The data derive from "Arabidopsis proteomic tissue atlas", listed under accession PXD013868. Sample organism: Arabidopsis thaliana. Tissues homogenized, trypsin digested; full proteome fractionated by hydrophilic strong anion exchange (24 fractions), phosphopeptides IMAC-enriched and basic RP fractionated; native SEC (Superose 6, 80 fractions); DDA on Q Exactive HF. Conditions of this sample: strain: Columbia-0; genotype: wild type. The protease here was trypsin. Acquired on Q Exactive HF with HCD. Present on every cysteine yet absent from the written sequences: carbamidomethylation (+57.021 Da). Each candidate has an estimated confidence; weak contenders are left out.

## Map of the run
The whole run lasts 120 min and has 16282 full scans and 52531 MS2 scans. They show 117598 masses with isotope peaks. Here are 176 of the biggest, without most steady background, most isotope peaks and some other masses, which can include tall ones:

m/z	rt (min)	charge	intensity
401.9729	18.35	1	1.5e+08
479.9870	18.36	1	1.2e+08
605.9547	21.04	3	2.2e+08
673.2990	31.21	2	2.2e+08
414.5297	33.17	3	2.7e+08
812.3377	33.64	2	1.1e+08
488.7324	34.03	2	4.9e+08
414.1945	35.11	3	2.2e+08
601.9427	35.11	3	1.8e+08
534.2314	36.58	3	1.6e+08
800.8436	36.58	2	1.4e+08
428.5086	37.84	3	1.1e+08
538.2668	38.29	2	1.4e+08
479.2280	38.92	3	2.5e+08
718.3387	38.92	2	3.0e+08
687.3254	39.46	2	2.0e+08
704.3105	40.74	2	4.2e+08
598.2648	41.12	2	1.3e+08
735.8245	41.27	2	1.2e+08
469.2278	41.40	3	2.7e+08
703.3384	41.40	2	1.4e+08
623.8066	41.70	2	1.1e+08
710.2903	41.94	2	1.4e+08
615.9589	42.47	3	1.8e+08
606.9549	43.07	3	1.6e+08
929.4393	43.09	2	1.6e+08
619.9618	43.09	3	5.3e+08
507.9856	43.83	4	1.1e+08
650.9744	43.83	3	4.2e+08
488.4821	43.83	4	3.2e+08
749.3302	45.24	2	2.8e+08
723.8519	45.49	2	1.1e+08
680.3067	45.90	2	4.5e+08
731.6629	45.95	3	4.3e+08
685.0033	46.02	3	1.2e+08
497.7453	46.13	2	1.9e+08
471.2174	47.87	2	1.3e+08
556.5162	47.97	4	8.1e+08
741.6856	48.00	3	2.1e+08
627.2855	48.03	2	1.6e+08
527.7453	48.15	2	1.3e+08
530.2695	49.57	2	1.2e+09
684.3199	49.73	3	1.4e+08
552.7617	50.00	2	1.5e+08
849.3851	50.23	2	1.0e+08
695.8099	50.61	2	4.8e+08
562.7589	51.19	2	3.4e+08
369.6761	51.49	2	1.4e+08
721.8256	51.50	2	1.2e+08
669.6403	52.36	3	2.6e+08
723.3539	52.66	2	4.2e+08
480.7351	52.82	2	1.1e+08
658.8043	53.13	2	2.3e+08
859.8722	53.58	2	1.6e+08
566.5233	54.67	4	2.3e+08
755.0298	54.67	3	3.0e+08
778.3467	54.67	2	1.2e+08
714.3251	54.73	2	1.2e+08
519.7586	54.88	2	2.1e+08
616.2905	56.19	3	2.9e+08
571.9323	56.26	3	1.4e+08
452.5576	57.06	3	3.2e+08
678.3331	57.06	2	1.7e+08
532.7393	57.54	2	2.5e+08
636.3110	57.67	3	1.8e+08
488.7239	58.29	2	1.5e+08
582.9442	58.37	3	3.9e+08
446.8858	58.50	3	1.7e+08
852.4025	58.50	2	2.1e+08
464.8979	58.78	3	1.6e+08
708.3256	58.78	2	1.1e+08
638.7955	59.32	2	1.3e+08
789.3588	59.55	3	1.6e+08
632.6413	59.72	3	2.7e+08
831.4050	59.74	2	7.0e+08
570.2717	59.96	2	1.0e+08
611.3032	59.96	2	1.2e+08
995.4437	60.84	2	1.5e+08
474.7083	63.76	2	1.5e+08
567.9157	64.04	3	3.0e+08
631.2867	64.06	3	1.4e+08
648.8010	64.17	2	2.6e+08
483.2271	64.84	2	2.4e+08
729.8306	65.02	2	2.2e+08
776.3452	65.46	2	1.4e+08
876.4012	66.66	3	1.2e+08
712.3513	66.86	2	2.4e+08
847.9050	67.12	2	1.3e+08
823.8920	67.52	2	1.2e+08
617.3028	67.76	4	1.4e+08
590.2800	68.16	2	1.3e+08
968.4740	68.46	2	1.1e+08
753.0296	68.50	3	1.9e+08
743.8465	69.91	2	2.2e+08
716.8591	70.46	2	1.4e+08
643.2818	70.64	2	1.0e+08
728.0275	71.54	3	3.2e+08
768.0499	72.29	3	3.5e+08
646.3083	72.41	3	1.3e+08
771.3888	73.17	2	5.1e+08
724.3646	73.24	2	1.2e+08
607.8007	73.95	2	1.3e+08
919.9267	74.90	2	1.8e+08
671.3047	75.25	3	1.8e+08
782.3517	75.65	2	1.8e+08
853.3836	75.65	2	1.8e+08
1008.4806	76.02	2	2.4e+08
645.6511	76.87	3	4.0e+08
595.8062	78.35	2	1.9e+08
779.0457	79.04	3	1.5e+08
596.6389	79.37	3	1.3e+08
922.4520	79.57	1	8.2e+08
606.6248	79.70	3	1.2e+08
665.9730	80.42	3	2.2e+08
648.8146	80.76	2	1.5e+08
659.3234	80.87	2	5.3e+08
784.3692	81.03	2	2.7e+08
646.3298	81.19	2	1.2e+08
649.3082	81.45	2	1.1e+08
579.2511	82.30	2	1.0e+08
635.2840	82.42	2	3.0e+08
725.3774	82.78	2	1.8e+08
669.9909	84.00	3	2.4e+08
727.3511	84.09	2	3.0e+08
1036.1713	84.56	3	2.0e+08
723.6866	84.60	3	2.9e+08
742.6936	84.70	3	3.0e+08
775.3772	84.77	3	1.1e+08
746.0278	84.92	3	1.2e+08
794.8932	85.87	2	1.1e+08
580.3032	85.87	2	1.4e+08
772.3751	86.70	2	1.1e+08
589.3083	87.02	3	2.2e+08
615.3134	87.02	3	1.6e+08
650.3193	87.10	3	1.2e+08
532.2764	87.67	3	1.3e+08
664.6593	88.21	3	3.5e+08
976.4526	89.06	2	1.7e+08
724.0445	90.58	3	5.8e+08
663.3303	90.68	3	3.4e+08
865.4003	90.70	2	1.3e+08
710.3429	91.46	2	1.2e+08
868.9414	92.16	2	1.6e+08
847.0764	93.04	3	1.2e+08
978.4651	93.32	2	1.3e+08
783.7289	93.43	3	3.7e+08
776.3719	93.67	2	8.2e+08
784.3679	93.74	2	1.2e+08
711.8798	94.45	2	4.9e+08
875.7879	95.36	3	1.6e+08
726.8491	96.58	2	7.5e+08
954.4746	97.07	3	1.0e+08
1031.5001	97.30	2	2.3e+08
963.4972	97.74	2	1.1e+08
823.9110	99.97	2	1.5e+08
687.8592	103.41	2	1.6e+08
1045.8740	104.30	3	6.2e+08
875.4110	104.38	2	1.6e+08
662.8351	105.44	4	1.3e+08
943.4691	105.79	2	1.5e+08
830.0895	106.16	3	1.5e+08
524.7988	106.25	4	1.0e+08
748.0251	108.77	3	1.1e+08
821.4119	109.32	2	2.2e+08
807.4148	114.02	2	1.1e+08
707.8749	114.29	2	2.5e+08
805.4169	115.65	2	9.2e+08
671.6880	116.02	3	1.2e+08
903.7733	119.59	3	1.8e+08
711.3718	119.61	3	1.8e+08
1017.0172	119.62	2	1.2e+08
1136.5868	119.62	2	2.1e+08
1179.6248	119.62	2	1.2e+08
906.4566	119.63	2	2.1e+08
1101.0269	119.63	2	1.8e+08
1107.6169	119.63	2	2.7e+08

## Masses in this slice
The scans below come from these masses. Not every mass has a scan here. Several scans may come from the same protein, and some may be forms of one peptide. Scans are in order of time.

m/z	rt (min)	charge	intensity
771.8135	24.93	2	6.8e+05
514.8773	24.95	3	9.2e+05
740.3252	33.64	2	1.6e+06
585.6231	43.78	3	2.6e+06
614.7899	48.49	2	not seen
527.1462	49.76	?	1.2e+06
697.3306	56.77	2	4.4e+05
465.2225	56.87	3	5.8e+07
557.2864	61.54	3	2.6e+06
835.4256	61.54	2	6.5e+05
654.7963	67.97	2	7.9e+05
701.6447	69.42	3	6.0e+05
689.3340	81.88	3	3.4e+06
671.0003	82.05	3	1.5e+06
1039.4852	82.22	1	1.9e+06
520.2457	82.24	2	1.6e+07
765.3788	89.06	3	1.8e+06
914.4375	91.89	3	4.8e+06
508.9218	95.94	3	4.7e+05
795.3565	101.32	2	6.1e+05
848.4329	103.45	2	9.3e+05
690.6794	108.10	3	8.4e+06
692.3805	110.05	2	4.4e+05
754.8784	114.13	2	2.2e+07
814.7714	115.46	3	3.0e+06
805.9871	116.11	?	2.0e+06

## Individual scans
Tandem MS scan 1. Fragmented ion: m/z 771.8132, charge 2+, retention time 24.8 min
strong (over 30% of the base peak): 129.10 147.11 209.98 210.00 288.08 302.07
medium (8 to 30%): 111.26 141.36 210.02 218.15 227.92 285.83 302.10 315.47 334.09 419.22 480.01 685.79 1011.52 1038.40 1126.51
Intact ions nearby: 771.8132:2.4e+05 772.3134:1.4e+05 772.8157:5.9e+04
Best match: GDDEDDSDKFSNAK
Posterior probability: 0.90
Protein: hypothetical protein (AT9943_LOCUS2847, A0A7G2DZ50)
Ion assignments: y(1)-H2O = 129.10 | y(1) = 147.11 | y(2) = 218.15 | b(3) = 288.08 | y(4) = 419.22 | y(12) 2+ = 685.79 | y(10) = 1126.51

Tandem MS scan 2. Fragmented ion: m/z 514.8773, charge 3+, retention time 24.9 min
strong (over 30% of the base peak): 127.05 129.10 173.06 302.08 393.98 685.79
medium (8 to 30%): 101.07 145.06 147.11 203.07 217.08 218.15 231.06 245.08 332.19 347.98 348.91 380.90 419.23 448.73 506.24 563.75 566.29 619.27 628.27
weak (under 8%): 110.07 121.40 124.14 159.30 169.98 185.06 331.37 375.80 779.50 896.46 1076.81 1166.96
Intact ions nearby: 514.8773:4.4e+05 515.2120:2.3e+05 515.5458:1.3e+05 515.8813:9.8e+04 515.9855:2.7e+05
The same neutral mass as scan 1, at another charge and at about the same time. Recurring here: scan 1's y(1), y(2), y(4) and y(12) 2+.
Best match: GDDEDDSDKFSNAK
Posterior probability: 0.99
Protein: hypothetical protein (AT9943_LOCUS2847, A0A7G2DZ50)
Ion assignments: y(1)-H2O = 129.10 | a(2) = 145.06 | y(1) = 147.11 | b(2) = 173.06 | internal DS-H2O = 185.06 | internal DS = 203.07 | internal DE-CO = 217.08 | y(2) = 218.15 | internal DD = 231.06 | internal DE = 245.08 | y(3) = 332.19 | y(4) = 419.23 | y(8) 2+ = 448.73 | y(9) 2+ = 506.24 | y(10) 2+ = 563.75 | y(5) = 566.29 | y(11)-H2O 2+ = 619.27 | y(11) 2+ = 628.27 | y(12) 2+ = 685.79 | y(8) = 896.46

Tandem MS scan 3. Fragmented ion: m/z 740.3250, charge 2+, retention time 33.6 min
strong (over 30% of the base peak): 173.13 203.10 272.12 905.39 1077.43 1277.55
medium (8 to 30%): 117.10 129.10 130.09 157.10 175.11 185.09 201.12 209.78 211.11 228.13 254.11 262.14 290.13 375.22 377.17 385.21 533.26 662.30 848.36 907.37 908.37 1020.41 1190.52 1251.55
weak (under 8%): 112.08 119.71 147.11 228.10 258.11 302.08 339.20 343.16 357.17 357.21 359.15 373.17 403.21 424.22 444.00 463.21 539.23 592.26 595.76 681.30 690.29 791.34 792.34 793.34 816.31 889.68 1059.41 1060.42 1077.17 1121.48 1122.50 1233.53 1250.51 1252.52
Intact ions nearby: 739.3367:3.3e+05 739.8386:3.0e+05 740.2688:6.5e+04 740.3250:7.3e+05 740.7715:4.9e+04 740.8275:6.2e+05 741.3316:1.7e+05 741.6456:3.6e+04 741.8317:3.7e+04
Best match: TTSIGDGGEEGVDDK
Posterior probability: 0.99
Protein: cDNA-5-encoded protein (Q38810)
Ion assignments: y(1)-H2O = 129.10 | y(1)-NH3 = 130.09 | y(1) = 147.11 | internal GV = 157.10 | internal SI-CO = 173.13 | a(2) = 175.11 | b(2)-H2O = 185.09 | internal SI = 201.12 | b(2) = 203.10 | y(2) = 262.14 | b(3)-H2O = 272.12 | b(3) = 290.13 | internal IGDG = 343.16 | y(3)-H2O = 359.15 | internal SIGD = 373.17 | a(4) = 375.22 | y(3) = 377.17 | b(4)-H2O = 385.21 | b(4) = 403.21 | y(5) = 533.26 | y(11) 2+ = 539.23 | y(12) 2+ = 595.76 | y(6) = 662.30 | y(14)-NH3 2+ = 681.30 | y(7) = 791.34 | y(8) = 848.36 | y(9) = 905.39 | y(10) = 1020.41 | y(11)-H2O = 1059.41 | y(11)-NH3 = 1060.42 | y(11) = 1077.43 | y(12) = 1190.52 | y(13) = 1277.55

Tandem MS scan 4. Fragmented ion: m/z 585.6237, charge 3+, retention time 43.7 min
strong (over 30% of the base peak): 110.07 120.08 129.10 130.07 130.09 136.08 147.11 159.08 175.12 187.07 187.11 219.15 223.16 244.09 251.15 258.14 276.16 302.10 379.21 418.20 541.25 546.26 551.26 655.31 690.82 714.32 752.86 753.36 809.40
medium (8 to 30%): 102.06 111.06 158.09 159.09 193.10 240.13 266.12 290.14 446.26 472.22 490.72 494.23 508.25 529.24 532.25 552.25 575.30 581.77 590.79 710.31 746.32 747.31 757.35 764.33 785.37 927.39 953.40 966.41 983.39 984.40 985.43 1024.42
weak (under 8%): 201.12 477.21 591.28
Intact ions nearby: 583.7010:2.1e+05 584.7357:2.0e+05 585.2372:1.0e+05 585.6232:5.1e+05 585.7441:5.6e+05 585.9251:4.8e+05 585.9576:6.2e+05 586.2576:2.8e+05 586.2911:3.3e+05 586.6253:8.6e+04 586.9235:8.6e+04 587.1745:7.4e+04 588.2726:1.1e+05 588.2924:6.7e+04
Best match: HIGREEEETVEAVEK
Posterior probability: 0.99
Protein: cDNA-5-encoded protein (Q38810)
Ion assignments: immonium E = 102.06 | immonium H = 110.07 | y(1)-H2O = 129.10 | y(1)-NH3 = 130.09 | y(1) = 147.11 | a(2) = 223.16 | b(2) = 251.15 | y(2)-H2O = 258.14 | y(2) = 276.16 | y(7)-H2O 2+ = 379.21 | y(4) = 446.26 | internal GREE = 472.22 | b(8) 2+ = 490.72 | y(9)-H2O 2+ = 508.25 | b(9)-H2O 2+ = 532.25 | b(9) 2+ = 541.25 | y(5) = 575.30 | y(10) 2+ = 581.77 | b(10) 2+ = 590.79 | b(11) 2+ = 655.31 | b(12) 2+ = 690.82 | y(13) 2+ = 752.86 | y(13) 2+ iso1 = 753.36 | y(14) 2+ = 809.40

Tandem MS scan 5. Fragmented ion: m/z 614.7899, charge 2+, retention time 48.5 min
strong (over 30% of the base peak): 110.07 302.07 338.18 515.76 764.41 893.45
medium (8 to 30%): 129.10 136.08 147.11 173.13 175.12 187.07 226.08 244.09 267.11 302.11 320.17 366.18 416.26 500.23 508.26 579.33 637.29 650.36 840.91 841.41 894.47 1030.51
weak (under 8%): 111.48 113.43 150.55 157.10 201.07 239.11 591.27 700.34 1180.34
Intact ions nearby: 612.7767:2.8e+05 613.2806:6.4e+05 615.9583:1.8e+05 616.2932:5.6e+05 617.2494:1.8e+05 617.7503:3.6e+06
Best match: no confident match

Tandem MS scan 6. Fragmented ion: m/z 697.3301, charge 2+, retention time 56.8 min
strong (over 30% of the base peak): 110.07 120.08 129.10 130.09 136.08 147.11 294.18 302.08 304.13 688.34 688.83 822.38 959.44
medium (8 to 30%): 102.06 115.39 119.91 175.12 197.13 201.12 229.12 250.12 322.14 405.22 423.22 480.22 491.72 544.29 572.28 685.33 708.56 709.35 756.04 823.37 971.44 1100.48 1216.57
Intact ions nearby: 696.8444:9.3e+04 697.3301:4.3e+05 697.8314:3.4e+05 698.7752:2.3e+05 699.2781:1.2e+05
Best match: ASYLHHFDEFK
Posterior probability: 0.99
Protein: Mitochondrial outer membrane protein porin 2 (VDAC2, Q9FJX3)
Ion assignments: immonium E = 102.06 | immonium H = 110.07 | immonium F = 120.08 | y(1)-H2O = 129.10 | y(1)-NH3 = 130.09 | immonium Y = 136.08 | y(1) = 147.11 | y(2) = 294.18 | b(3)-H2O = 304.13 | b(3) = 322.14 | y(3)-H2O = 405.22 | y(3) = 423.22 | y(7) 2+ = 480.22 | a(5) = 544.29 | b(5) = 572.28 | y(5) = 685.33 | b(6) = 709.35 | y(6) = 822.38 | y(7) = 959.44 | b(8) = 971.44 | b(9) = 1100.48

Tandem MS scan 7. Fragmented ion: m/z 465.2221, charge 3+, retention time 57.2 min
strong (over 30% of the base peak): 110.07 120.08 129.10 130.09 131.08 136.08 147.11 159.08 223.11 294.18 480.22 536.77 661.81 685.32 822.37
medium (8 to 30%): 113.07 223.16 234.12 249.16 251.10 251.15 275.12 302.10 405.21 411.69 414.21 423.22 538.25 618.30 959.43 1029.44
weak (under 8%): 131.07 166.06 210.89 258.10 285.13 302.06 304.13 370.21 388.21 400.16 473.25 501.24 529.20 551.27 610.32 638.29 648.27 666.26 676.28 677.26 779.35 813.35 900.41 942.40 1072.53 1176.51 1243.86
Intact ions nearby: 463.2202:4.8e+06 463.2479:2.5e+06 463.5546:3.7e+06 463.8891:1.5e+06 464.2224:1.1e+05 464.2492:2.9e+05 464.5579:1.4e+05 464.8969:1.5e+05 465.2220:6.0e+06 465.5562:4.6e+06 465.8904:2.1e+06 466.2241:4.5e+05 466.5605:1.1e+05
The same neutral mass as scan 6, at another charge and at about the same time. Recurring here: that scan's y(1), y(2), y(3), y(5), y(6), y(7) and y(7) 2+.
Best match: ASYLHHFDEFK
Posterior probability: 0.99
Protein: Mitochondrial outer membrane protein porin 2 (VDAC2, Q9FJX3)
Ion assignments: immonium H = 110.07 | immonium F = 120.08 | y(1)-H2O = 129.10 | y(1)-NH3 = 130.09 | a(2) = 131.08 | immonium Y = 136.08 | y(1) = 147.11 | b(2) = 159.08 | internal SY-CO = 223.11 | internal LH-CO = 223.16 | internal SY = 251.10 | internal LH = 251.15 | internal HH = 275.12 | internal HF = 285.13 | y(2) = 294.18 | b(3)-H2O = 304.13 | internal LHH = 388.21 | internal HFD = 400.16 | y(3)-H2O = 405.21 | y(6) 2+ = 411.69 | internal YLH = 414.21 | y(3) = 423.22 | y(7) 2+ = 480.22 | internal HFDE = 529.20 | y(8) 2+ = 536.77 | y(4) = 538.25 | y(9) 2+ = 618.30 | y(10) 2+ = 661.81 | y(5) = 685.32 | y(6) = 822.37 | y(7)-NH3 = 942.40 | y(7) = 959.43 | y(8) = 1072.53

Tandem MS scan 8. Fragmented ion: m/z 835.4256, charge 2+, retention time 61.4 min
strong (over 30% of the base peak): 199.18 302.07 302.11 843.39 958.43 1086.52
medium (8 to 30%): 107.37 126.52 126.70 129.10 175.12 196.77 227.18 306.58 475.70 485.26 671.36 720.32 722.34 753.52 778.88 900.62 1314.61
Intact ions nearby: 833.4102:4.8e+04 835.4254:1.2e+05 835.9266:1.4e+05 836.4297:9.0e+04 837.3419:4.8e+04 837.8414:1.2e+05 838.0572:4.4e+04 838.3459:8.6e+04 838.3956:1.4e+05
Best match: ILEEVKN[+0.9840]GDYVAYR
Posterior probability: 0.99
Protein: Phosphoribosylformylglycinamidine cyclo-ligase, chloroplastic (PUR5, Q05728)
Ion assignments: y(1) = 175.12 | a(2) = 199.18 | b(2) = 227.18 | b(4) = 485.26 | y(5) = 671.36 | y(12) 2+ = 722.34 | y(13) 2+ = 778.88 | y(7) = 843.39 | y(8) = 958.43 | y(9) = 1086.52 | y(11) = 1314.61

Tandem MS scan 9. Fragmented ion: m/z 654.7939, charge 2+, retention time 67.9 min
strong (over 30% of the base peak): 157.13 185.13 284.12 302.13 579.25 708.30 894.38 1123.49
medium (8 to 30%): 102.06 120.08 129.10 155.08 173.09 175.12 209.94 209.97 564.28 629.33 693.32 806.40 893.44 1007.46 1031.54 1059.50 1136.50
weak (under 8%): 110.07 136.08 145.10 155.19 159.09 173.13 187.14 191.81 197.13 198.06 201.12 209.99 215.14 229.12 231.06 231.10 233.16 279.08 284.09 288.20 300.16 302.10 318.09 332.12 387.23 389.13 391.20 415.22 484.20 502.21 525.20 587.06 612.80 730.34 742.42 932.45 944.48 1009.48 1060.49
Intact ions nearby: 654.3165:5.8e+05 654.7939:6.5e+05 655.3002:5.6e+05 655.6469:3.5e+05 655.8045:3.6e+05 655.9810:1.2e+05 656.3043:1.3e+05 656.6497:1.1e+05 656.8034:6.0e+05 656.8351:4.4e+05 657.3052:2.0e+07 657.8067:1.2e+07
Best match: ATEIWEGMSER
Posterior probability: 0.90
Protein: Pentatricopeptide repeat-containing protein At1g52640, mitochondrial (At1g52640, Q9SSR6)
Ion assignments: immonium E = 102.06 | a(2) = 145.10 | b(2)-H2O = 155.08 | immonium W = 159.09 | b(2) = 173.09 | y(1) = 175.12 | internal TE = 231.10 | b(3)-H2O = 284.12 | b(3) = 302.13 | a(4) = 387.23 | y(3) = 391.20 | b(4) = 415.22 | y(5) = 579.25 | y(6) = 708.30 | b(6) = 730.34 | y(7) = 894.38 | y(8) = 1007.46 | y(9) = 1136.50

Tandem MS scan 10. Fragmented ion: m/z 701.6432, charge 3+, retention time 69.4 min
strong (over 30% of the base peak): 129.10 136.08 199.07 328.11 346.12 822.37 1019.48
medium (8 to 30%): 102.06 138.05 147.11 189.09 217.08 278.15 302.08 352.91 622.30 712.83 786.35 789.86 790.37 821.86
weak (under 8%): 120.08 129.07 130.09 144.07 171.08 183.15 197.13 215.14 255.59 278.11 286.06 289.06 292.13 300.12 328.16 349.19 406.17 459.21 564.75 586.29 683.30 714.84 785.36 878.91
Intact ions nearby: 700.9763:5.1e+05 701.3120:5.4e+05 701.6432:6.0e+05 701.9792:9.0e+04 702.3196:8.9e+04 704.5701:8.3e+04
Best match: DTEIAM[+15.9949]GGYQPHYSWAMK isolated at M+2
Posterior probability: 0.99
Protein: Phospholipase D gamma 1 (PLDGAMMA1, Q9T053)
Ion assignments: immonium E = 102.06 | y(1)-H2O = 129.10 | y(1)-NH3 = 130.09 | immonium Y = 136.08 | y(1) = 147.11 | a(2) = 189.09 | b(2)-H2O = 199.07 | b(2) = 217.08 | internal GGY = 278.11 | y(2) = 278.15 | internal YQ = 292.13 | b(3)-H2O = 328.11 | b(3) = 346.12 | y(3) = 349.19 | internal GGYQ = 406.17 | b(4) = 459.21 | y(5) = 622.30 | y(12) 2+ = 712.83 | y(6) = 785.36 | y(14) 2+ = 821.86 | y(8) = 1019.48

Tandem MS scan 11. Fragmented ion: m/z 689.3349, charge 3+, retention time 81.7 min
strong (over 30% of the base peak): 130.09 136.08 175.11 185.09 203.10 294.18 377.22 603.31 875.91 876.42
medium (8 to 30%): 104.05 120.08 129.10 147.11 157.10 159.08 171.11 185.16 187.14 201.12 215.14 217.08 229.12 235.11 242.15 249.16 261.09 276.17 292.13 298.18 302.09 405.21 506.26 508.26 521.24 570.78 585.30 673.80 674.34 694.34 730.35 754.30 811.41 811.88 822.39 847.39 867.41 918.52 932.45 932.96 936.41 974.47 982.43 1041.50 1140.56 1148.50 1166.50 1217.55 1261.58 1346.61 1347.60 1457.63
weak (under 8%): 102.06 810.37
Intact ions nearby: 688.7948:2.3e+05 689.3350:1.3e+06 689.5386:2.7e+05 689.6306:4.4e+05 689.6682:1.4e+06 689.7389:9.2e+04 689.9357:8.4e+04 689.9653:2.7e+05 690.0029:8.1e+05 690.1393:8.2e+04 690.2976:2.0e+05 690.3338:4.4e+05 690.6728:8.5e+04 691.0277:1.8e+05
Best match: TTIGAYIEDQYHAPPDFK
Posterior probability: 0.99
Protein: Telomere repeat-binding factor 1 (TRB1, Q8VWK4)
Ion assignments: immonium E = 102.06 | immonium F = 120.08 | y(1)-H2O = 129.10 | y(1)-NH3 = 130.09 | immonium Y = 136.08 | y(1) = 147.11 | internal IG = 171.11 | a(2) = 175.11 | b(2)-H2O = 185.09 | internal TI-CO = 187.14 | b(2) = 203.10 | internal TI = 215.14 | internal AY = 235.11 | internal IGA = 242.15 | y(2)-H2O = 276.17 | internal QY = 292.13 | y(2) = 294.18 | b(3)-H2O = 298.18 | internal IGAY = 405.21 | y(4) = 506.26 | y(5)-H2O = 585.30 | y(5) = 603.31 | y(11) 2+ = 673.80 | y(12) 2+ = 730.35 | y(7) = 811.41 | y(13) 2+ = 811.88 | y(14) 2+ = 847.39 | y(15) 2+ = 875.91 | y(16) 2+ = 932.45 | y(8) = 974.47 | y(10) = 1217.55

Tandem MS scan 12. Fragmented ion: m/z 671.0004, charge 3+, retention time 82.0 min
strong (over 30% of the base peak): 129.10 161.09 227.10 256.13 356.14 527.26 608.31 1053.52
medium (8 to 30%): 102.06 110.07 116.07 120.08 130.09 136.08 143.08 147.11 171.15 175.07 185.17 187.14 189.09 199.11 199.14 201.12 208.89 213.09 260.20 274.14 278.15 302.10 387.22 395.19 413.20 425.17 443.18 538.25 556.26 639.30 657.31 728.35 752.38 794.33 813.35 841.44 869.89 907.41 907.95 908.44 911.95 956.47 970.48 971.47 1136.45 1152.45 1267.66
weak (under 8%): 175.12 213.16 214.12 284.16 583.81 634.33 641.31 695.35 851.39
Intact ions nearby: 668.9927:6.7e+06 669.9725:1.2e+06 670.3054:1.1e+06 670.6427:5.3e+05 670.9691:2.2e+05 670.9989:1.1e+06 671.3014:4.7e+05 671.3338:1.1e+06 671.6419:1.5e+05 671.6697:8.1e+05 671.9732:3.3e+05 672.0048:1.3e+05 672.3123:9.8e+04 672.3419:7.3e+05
Best match: TSPEESITLPDLSHDELK
Posterior probability: 0.99
Protein: BTB/POZ domain-containing protein At1g01640 (At1g01640, Q9LQ95)
Ion assignments: immonium E = 102.06 | immonium H = 110.07 | y(1)-H2O = 129.10 | y(1)-NH3 = 130.09 | y(1) = 147.11 | a(2) = 161.09 | b(2) = 189.09 | y(2) = 260.20 | internal PEE = 356.14 | internal PDLS = 413.20 | internal SPEE = 443.18 | y(9) 2+ = 527.26 | internal PEESI = 556.26 | y(16) 3+ = 608.31 | y(11) 2+ = 634.33 | internal PEESIT = 657.31 | y(6) = 728.35 | y(7) = 841.44 | y(16) 2+ = 911.95 | y(8) = 956.47 | y(9) = 1053.52 | y(11) = 1267.66

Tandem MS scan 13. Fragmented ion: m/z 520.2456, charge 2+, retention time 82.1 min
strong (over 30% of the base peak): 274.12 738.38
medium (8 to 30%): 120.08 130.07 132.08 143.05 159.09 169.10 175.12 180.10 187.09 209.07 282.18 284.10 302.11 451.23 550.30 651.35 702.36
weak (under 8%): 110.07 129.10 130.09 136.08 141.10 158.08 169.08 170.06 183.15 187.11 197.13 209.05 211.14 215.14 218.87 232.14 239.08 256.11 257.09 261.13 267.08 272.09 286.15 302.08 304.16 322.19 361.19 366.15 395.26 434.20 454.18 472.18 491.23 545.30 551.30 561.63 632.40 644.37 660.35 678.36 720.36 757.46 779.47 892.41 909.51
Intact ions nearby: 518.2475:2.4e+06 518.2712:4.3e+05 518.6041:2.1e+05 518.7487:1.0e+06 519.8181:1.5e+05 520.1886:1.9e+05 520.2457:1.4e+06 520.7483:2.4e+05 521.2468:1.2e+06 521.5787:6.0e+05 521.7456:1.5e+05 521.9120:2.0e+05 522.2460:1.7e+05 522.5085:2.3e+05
Best match: DWSTVFER
Posterior probability: 0.99
Protein: NADH dehydrogenase [ubiquinone] iron-sulfur protein 8-B, mitochondrial (At1g16700, Q9FX83)
Ion assignments: immonium F = 120.08 | immonium W = 159.09 | y(1) = 175.12 | a(2) = 274.12 | b(2)-H2O = 284.10 | y(2)-H2O = 286.15 | b(2) = 302.11 | y(2) = 304.16 | y(3)-NH3 = 434.20 | y(3) = 451.23 | b(4)-H2O = 472.18 | y(4) = 550.30 | y(5) = 651.35 | y(6)-H2O = 720.36 | y(6) = 738.38

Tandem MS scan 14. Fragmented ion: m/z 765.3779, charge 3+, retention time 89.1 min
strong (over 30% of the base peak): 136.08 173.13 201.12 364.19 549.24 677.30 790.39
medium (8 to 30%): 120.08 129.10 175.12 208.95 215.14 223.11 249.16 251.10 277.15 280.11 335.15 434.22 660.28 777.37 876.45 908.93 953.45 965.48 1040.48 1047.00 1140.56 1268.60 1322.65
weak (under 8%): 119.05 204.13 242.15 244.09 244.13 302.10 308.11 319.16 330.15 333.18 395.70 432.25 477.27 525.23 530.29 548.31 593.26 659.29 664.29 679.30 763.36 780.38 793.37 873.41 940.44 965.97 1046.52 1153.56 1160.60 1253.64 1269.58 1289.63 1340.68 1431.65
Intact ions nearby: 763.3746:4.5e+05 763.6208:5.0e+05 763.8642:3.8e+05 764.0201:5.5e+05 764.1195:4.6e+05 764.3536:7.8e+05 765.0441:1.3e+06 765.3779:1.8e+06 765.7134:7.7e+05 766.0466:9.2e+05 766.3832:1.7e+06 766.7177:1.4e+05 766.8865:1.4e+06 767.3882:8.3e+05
Best match: SLYLAADKYDISYLQDVCR isolated at M+1
Posterior probability: 0.99
Protein: BTB/POZ domain-containing protein At1g01640 (At1g01640, Q9LQ95)
Ion assignments: immonium Y = 136.08 | a(2) = 173.13 | y(1) = 175.12 | b(2) = 201.12 | internal SY-CO = 223.11 | internal LQ = 242.15 | internal QD = 244.09 | internal DK = 244.13 | internal LY-CO = 249.16 | internal SY = 251.10 | internal LY = 277.15 | y(5)-H2O 2+ = 330.15 | y(2) = 335.15 | b(3) = 364.19 | y(6) 2+ = 395.70 | y(3) = 434.22 | b(4) = 477.27 | b(5)-H2O = 530.29 | b(5) = 548.31 | y(4) = 549.24 | y(5)-H2O = 659.29 | y(5)-NH3 = 660.28 | y(5) = 677.30 | y(12) 2+ = 780.38 | y(6) = 790.39 | y(14) 2+ = 873.41 | y(15) 2+ = 908.93 | y(7) = 953.45 | y(16) 2+ = 965.48 | y(8) = 1040.48 | y(17) 2+ = 1047.00 | b(10) = 1140.56 | y(9) = 1153.56 | b(11) = 1253.64 | y(10) = 1268.60 | b(12)-H2O = 1322.65 | b(12) = 1340.68 | y(11) = 1431.65

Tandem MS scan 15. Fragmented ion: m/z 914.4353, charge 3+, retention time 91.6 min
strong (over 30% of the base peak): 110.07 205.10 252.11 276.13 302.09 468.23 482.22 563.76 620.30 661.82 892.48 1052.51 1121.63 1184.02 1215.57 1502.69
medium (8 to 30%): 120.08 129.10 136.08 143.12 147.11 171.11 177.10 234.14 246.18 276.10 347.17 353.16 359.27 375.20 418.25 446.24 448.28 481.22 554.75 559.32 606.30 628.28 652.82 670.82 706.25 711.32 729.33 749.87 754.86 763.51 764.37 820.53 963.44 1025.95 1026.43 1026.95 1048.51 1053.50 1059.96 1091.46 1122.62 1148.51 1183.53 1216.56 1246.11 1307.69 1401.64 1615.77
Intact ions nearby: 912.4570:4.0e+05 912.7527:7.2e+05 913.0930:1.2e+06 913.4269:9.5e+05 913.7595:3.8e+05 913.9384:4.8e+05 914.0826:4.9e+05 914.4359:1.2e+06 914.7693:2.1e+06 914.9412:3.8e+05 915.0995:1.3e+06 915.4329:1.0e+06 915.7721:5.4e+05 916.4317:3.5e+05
Best match: GGHTQFTPHYITWYCPEAFTLSK
Posterior probability: 0.99
Protein: Vacuolar-sorting receptor 1 (VSR1, P93026)
Ion assignments: immonium H = 110.07 | immonium F = 120.08 | y(1)-H2O = 129.10 | immonium Y = 136.08 | y(1) = 147.11 | y(2) = 234.14 | b(3) = 252.11 | internal QF = 276.13 | b(4) = 353.16 | y(4) = 448.28 | b(5) = 481.22 | b(9) 2+ = 482.22 | b(10)-H2O 2+ = 554.75 | b(10) 2+ = 563.76 | b(11) 2+ = 620.30 | b(6) = 628.28 | b(12)-H2O 2+ = 661.82 | b(12) 2+ = 670.82 | b(7)-H2O = 711.32 | b(7) = 729.33 | b(13)-H2O 2+ = 754.86 | y(8) = 892.48 | b(9) = 963.44 | y(17)-H2O 2+ = 1048.51 | y(9) = 1052.51 | y(10) = 1215.57 | y(11) = 1401.64 | y(12) = 1502.69
Another precursor seems to contribute: DEM[+15.9949]QWGDEGPPPLLVK [z=2] - y(3) = 359.27 | b(5) = 706.25 | y(7) = 763.51 | y(8) = 820.53

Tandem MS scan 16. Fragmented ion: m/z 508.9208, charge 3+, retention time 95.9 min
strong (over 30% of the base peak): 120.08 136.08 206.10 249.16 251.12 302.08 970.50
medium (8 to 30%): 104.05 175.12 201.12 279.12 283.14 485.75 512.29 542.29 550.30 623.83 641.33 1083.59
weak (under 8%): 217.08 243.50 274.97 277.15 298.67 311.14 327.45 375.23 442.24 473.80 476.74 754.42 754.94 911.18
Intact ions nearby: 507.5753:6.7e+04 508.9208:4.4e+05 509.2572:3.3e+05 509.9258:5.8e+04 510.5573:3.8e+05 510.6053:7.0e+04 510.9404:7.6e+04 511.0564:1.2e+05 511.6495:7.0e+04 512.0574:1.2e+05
Best match: MFYLSELEHSLR
Posterior probability: 0.99
Protein: DNA-directed RNA polymerase subunit (At1g06790, A0A178WGX6)
Ion assignments: immonium M = 104.05 | immonium F = 120.08 | immonium Y = 136.08 | y(1) = 175.12 | internal LS = 201.12 | internal SE = 217.08 | internal YL-CO = 249.16 | a(2) = 251.12 | internal YL = 277.15 | b(2) = 279.12 | internal FY-CO = 283.14 | internal FY = 311.14 | y(3) = 375.23 | y(7) 2+ = 442.24 | y(8)-H2O 2+ = 476.74 | y(8) 2+ = 485.75 | y(4) = 512.29 | y(9) 2+ = 542.29 | y(10) 2+ = 623.83 | y(5) = 641.33 | y(6) = 754.42 | y(8) = 970.50 | y(9) = 1083.59

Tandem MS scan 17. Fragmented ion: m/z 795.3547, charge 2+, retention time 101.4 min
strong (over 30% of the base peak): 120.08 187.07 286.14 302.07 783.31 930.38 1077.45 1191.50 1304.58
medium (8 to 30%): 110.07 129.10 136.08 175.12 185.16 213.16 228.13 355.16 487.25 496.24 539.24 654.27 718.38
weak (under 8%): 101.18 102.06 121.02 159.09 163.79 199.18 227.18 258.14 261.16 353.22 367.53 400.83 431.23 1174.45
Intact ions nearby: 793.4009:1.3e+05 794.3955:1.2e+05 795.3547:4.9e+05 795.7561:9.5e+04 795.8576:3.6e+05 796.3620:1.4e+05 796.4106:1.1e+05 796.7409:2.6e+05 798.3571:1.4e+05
Best match: GEVLNFFEDCGFR
Posterior probability: 0.99
Protein: ABC transporter G family member 37 (ABCG37, Q9LFH0)
Ion assignments: immonium E = 102.06 | immonium F = 120.08 | y(1) = 175.12 | internal VL-CO = 185.16 | b(2) = 187.07 | internal VL = 213.16 | internal LN = 228.13 | a(3) = 258.14 | b(3) = 286.14 | b(5)-NH3 = 496.24 | y(4) = 539.24 | y(5) = 654.27 | y(6) = 783.31 | y(7) = 930.38 | y(8) = 1077.45 | y(9)-NH3 = 1174.45 | y(9) = 1191.50 | y(10) = 1304.58

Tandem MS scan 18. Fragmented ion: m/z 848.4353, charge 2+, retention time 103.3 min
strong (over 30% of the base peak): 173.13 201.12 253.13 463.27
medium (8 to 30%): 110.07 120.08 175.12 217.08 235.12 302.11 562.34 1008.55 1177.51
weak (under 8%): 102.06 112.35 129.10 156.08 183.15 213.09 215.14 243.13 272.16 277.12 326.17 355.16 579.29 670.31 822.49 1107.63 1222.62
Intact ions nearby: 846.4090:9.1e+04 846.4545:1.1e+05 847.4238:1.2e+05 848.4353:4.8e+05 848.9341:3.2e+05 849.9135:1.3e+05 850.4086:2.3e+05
Best match: SIGDTDVGEFIVPIPH
Posterior probability: 0.99
Protein: Probable protein phosphatase 2C 5 (At1g09160, O80492)
Ion assignments: immonium E = 102.06 | immonium H = 110.07 | immonium F = 120.08 | y(1) = 156.08 | a(2) = 173.13 | b(2) = 201.12 | internal DT = 217.08 | y(2)-H2O = 235.12 | y(2) = 253.13 | internal EF = 277.12 | b(4)-H2O = 355.16 | y(4) = 463.27 | y(5) = 562.34 | b(7)-H2O = 670.31 | y(7) = 822.49 | y(9) = 1008.55 | y(10) = 1107.63

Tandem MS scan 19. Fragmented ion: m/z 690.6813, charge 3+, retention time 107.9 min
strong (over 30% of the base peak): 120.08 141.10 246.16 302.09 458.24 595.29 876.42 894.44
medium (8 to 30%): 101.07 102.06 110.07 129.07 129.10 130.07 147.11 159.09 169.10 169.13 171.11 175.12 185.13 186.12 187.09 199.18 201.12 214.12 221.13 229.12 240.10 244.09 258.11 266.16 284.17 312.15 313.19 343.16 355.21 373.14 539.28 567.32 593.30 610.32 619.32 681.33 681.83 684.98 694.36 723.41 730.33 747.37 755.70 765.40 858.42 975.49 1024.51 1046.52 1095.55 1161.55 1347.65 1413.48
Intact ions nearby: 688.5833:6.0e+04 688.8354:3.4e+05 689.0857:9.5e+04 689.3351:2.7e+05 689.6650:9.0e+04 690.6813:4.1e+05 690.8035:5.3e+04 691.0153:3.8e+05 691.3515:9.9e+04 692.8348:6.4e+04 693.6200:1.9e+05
Best match: APVDNILWDAVEQTYAHK
Posterior probability: 0.99
Protein: 1-deoxy-D-xylulose-5-phosphate synthase (AT9943_LOCUS18884, A0A7G2FCV2)
Ion assignments: immonium Q = 101.07 | immonium E = 102.06 | immonium H = 110.07 | y(1)-H2O = 129.10 | a(2) = 141.10 | y(1) = 147.11 | immonium W = 159.09 | b(2) = 169.10 | y(2)-H2O = 266.16 | y(2) = 284.17 | internal PVD = 312.15 | y(3) = 355.21 | b(6)-NH3 = 593.30 | b(6) = 610.32 | y(5) = 619.32 | b(7) = 723.41 | y(6) = 747.37 | y(7)-H2O = 858.42 | y(7) = 876.42 | y(8) = 975.49 | b(9) = 1024.51 | y(9) = 1046.52 | b(10) = 1095.55 | y(10) = 1161.55 | y(11) = 1347.65

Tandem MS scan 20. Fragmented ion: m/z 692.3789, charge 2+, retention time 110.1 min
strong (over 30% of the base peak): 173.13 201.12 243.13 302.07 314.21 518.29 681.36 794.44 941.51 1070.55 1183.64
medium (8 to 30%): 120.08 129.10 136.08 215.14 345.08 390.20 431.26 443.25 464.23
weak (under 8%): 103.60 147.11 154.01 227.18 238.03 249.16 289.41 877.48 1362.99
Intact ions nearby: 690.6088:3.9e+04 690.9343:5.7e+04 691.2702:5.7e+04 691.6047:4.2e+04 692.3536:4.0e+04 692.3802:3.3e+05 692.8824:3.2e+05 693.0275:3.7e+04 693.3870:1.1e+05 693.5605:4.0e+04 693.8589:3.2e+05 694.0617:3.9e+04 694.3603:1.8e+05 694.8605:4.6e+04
Best match: SLLEFLYSGNLK
Posterior probability: 0.99
Protein: BTB/POZ domain-containing protein At1g01640 (At1g01640, Q9LQ95)
Ion assignments: immonium F = 120.08 | y(1)-H2O = 129.10 | immonium Y = 136.08 | y(1) = 147.11 | a(2) = 173.13 | b(2) = 201.12 | internal LE-CO = 215.14 | internal LE = 243.13 | b(3) = 314.21 | internal LEF = 390.20 | y(4) = 431.26 | b(4) = 443.25 | y(5) = 518.29 | y(6) = 681.36 | y(7) = 794.44 | y(8) = 941.51 | y(9) = 1070.55 | y(10) = 1183.64

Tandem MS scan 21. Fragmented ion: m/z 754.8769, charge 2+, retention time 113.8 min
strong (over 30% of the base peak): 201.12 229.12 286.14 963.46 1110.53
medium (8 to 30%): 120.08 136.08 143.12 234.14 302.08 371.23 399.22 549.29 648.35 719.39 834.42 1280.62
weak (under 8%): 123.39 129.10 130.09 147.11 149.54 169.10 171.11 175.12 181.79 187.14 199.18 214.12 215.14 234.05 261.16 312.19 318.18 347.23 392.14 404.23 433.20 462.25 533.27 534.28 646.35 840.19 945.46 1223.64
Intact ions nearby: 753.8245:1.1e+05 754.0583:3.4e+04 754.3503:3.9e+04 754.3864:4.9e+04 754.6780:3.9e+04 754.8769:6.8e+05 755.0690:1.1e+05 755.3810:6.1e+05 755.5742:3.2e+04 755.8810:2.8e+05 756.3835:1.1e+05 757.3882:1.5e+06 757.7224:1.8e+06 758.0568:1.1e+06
Best match: DLGLFEDAVSDLSK
Posterior probability: 0.99
Protein: Outer envelope protein 61 (OEP61, B7ZWR6)
Ion assignments: immonium F = 120.08 | y(1)-H2O = 129.10 | y(1)-NH3 = 130.09 | internal LG-CO = 143.12 | y(1) = 147.11 | internal LG = 171.11 | a(2) = 201.12 | b(2) = 229.12 | y(2) = 234.14 | internal LF = 261.16 | b(3) = 286.14 | internal GLF = 318.18 | y(3) = 347.23 | a(4) = 371.23 | internal FED = 392.14 | b(4) = 399.22 | y(4) = 462.25 | y(5) = 549.29 | y(6) = 648.35 | y(7) = 719.39 | y(8) = 834.42 | y(9)-H2O = 945.46 | y(9) = 963.46 | y(10) = 1110.53 | y(12) = 1280.62

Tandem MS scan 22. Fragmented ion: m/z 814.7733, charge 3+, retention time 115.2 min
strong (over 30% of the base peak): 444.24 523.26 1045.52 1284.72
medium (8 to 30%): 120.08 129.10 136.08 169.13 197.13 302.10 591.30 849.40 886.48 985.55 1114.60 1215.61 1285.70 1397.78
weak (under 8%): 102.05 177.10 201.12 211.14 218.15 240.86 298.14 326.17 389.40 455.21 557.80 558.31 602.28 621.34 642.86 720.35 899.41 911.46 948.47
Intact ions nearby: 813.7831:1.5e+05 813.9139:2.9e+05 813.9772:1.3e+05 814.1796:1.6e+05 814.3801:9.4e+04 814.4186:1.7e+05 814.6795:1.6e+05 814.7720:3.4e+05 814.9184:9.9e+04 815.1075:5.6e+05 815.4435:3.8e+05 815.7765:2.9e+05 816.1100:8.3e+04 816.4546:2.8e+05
Best match: KLDIESSLVELGIPVEEFPEAK
Posterior probability: 0.99
Protein: Ankyrin repeat family protein / regulator of chromosome condensation (RCC1) family protein (At3g03790, F4J2C4)
Ion assignments: immonium E = 102.05 | immonium F = 120.08 | y(1)-H2O = 129.10 | internal PV-CO = 169.13 | internal PV = 197.13 | y(2)-NH3 = 201.12 | internal IP = 211.14 | y(2) = 218.15 | internal PEA = 298.14 | internal PVE = 326.17 | y(4) = 444.24 | internal PVEE = 455.21 | y(9) 2+ = 523.26 | b(10) 2+ = 557.80 | b(10) 2+ iso1 = 558.31 | y(5) = 591.30 | internal PVEEF = 602.28 | b(12) 2+ = 642.86 | y(6) = 720.35 | y(7) = 849.40 | b(8) = 886.48 | y(8) = 948.47 | b(9) = 985.55 | y(9) = 1045.52 | b(10) = 1114.60 | y(11) = 1215.61 | b(12) = 1284.72 | b(13) = 1397.78

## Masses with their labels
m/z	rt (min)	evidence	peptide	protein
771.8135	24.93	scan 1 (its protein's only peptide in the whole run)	GDDEDDSDKFSNAK	hypothetical protein (A0A7G2DZ50) (rests on one peptide)
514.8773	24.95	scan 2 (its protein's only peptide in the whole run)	GDDEDDSDKFSNAK	hypothetical protein (A0A7G2DZ50) (rests on one peptide)
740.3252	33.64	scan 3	TTSIGDGGEEGVDDK	cDNA-5-encoded protein (Q38810)
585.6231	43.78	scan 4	HIGREEEETVEAVEK	cDNA-5-encoded protein (Q38810)
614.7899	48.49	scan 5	unknown	-
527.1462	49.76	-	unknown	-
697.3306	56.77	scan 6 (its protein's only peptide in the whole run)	ASYLHHFDEFK	VDAC2 (rests on one peptide)
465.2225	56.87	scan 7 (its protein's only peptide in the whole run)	ASYLHHFDEFK	VDAC2 (rests on one peptide)
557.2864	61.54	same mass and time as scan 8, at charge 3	ILEEVKN[+0.9840]GDYVAYR	PUR5
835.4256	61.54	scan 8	ILEEVKN[+0.9840]GDYVAYR	PUR5
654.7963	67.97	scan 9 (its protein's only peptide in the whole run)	ATEIWEGMSER	At1g52640 (rests on one peptide)
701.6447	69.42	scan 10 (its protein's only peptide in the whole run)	DTEIAM[+15.9949]GGYQPHYSWAMK isolated at M+2	PLDGAMMA1 (rests on one peptide)
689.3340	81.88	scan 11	TTIGAYIEDQYHAPPDFK	TRB1
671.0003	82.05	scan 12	TSPEESITLPDLSHDELK	At1g01640
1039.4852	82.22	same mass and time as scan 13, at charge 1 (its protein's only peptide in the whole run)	DWSTVFER	At1g16700 (rests on one peptide)
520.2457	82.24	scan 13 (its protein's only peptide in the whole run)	DWSTVFER	At1g16700 (rests on one peptide)
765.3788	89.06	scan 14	SLYLAADKYDISYLQDVCR isolated at M+1	At1g01640
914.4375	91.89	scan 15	GGHTQFTPHYITWYCPEAFTLSK	VSR1
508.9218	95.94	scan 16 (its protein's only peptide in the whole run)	MFYLSELEHSLR	DNA-directed RNA polymerase subunit (A0A178WGX6) (rests on one peptide)
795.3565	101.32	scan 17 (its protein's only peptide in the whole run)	GEVLNFFEDCGFR	ABCG37 (rests on one peptide)
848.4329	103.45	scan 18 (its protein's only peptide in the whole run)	SIGDTDVGEFIVPIPH	At1g09160 (rests on one peptide)
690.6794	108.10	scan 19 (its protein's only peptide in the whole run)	APVDNILWDAVEQTYAHK	1-deoxy-D-xylulose-5-phosphate synthase (A0A7G2FCV2) (rests on one peptide)
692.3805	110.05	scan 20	SLLEFLYSGNLK	At1g01640
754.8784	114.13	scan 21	DLGLFEDAVSDLSK	OEP61
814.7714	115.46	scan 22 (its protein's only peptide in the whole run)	KLDIESSLVELGIPVEEFPEAK	Ankyrin repeat family protein / regulator of chromosome condensation (RCC1) family protein (F4J2C4) (rests on one peptide)
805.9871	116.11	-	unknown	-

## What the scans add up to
- Scans 3 and 4: 2 peptides of cDNA-5-encoded protein (Q38810). These scans cover residues 220-234 and 245-259 of its 289 residues.
- Scans 12, 14 and 20: 3 peptides of BTB/POZ domain-containing protein At1g01640 (At1g01640, Q9LQ95). These scans cover residues 62-91 and 99-117 of its 207 residues.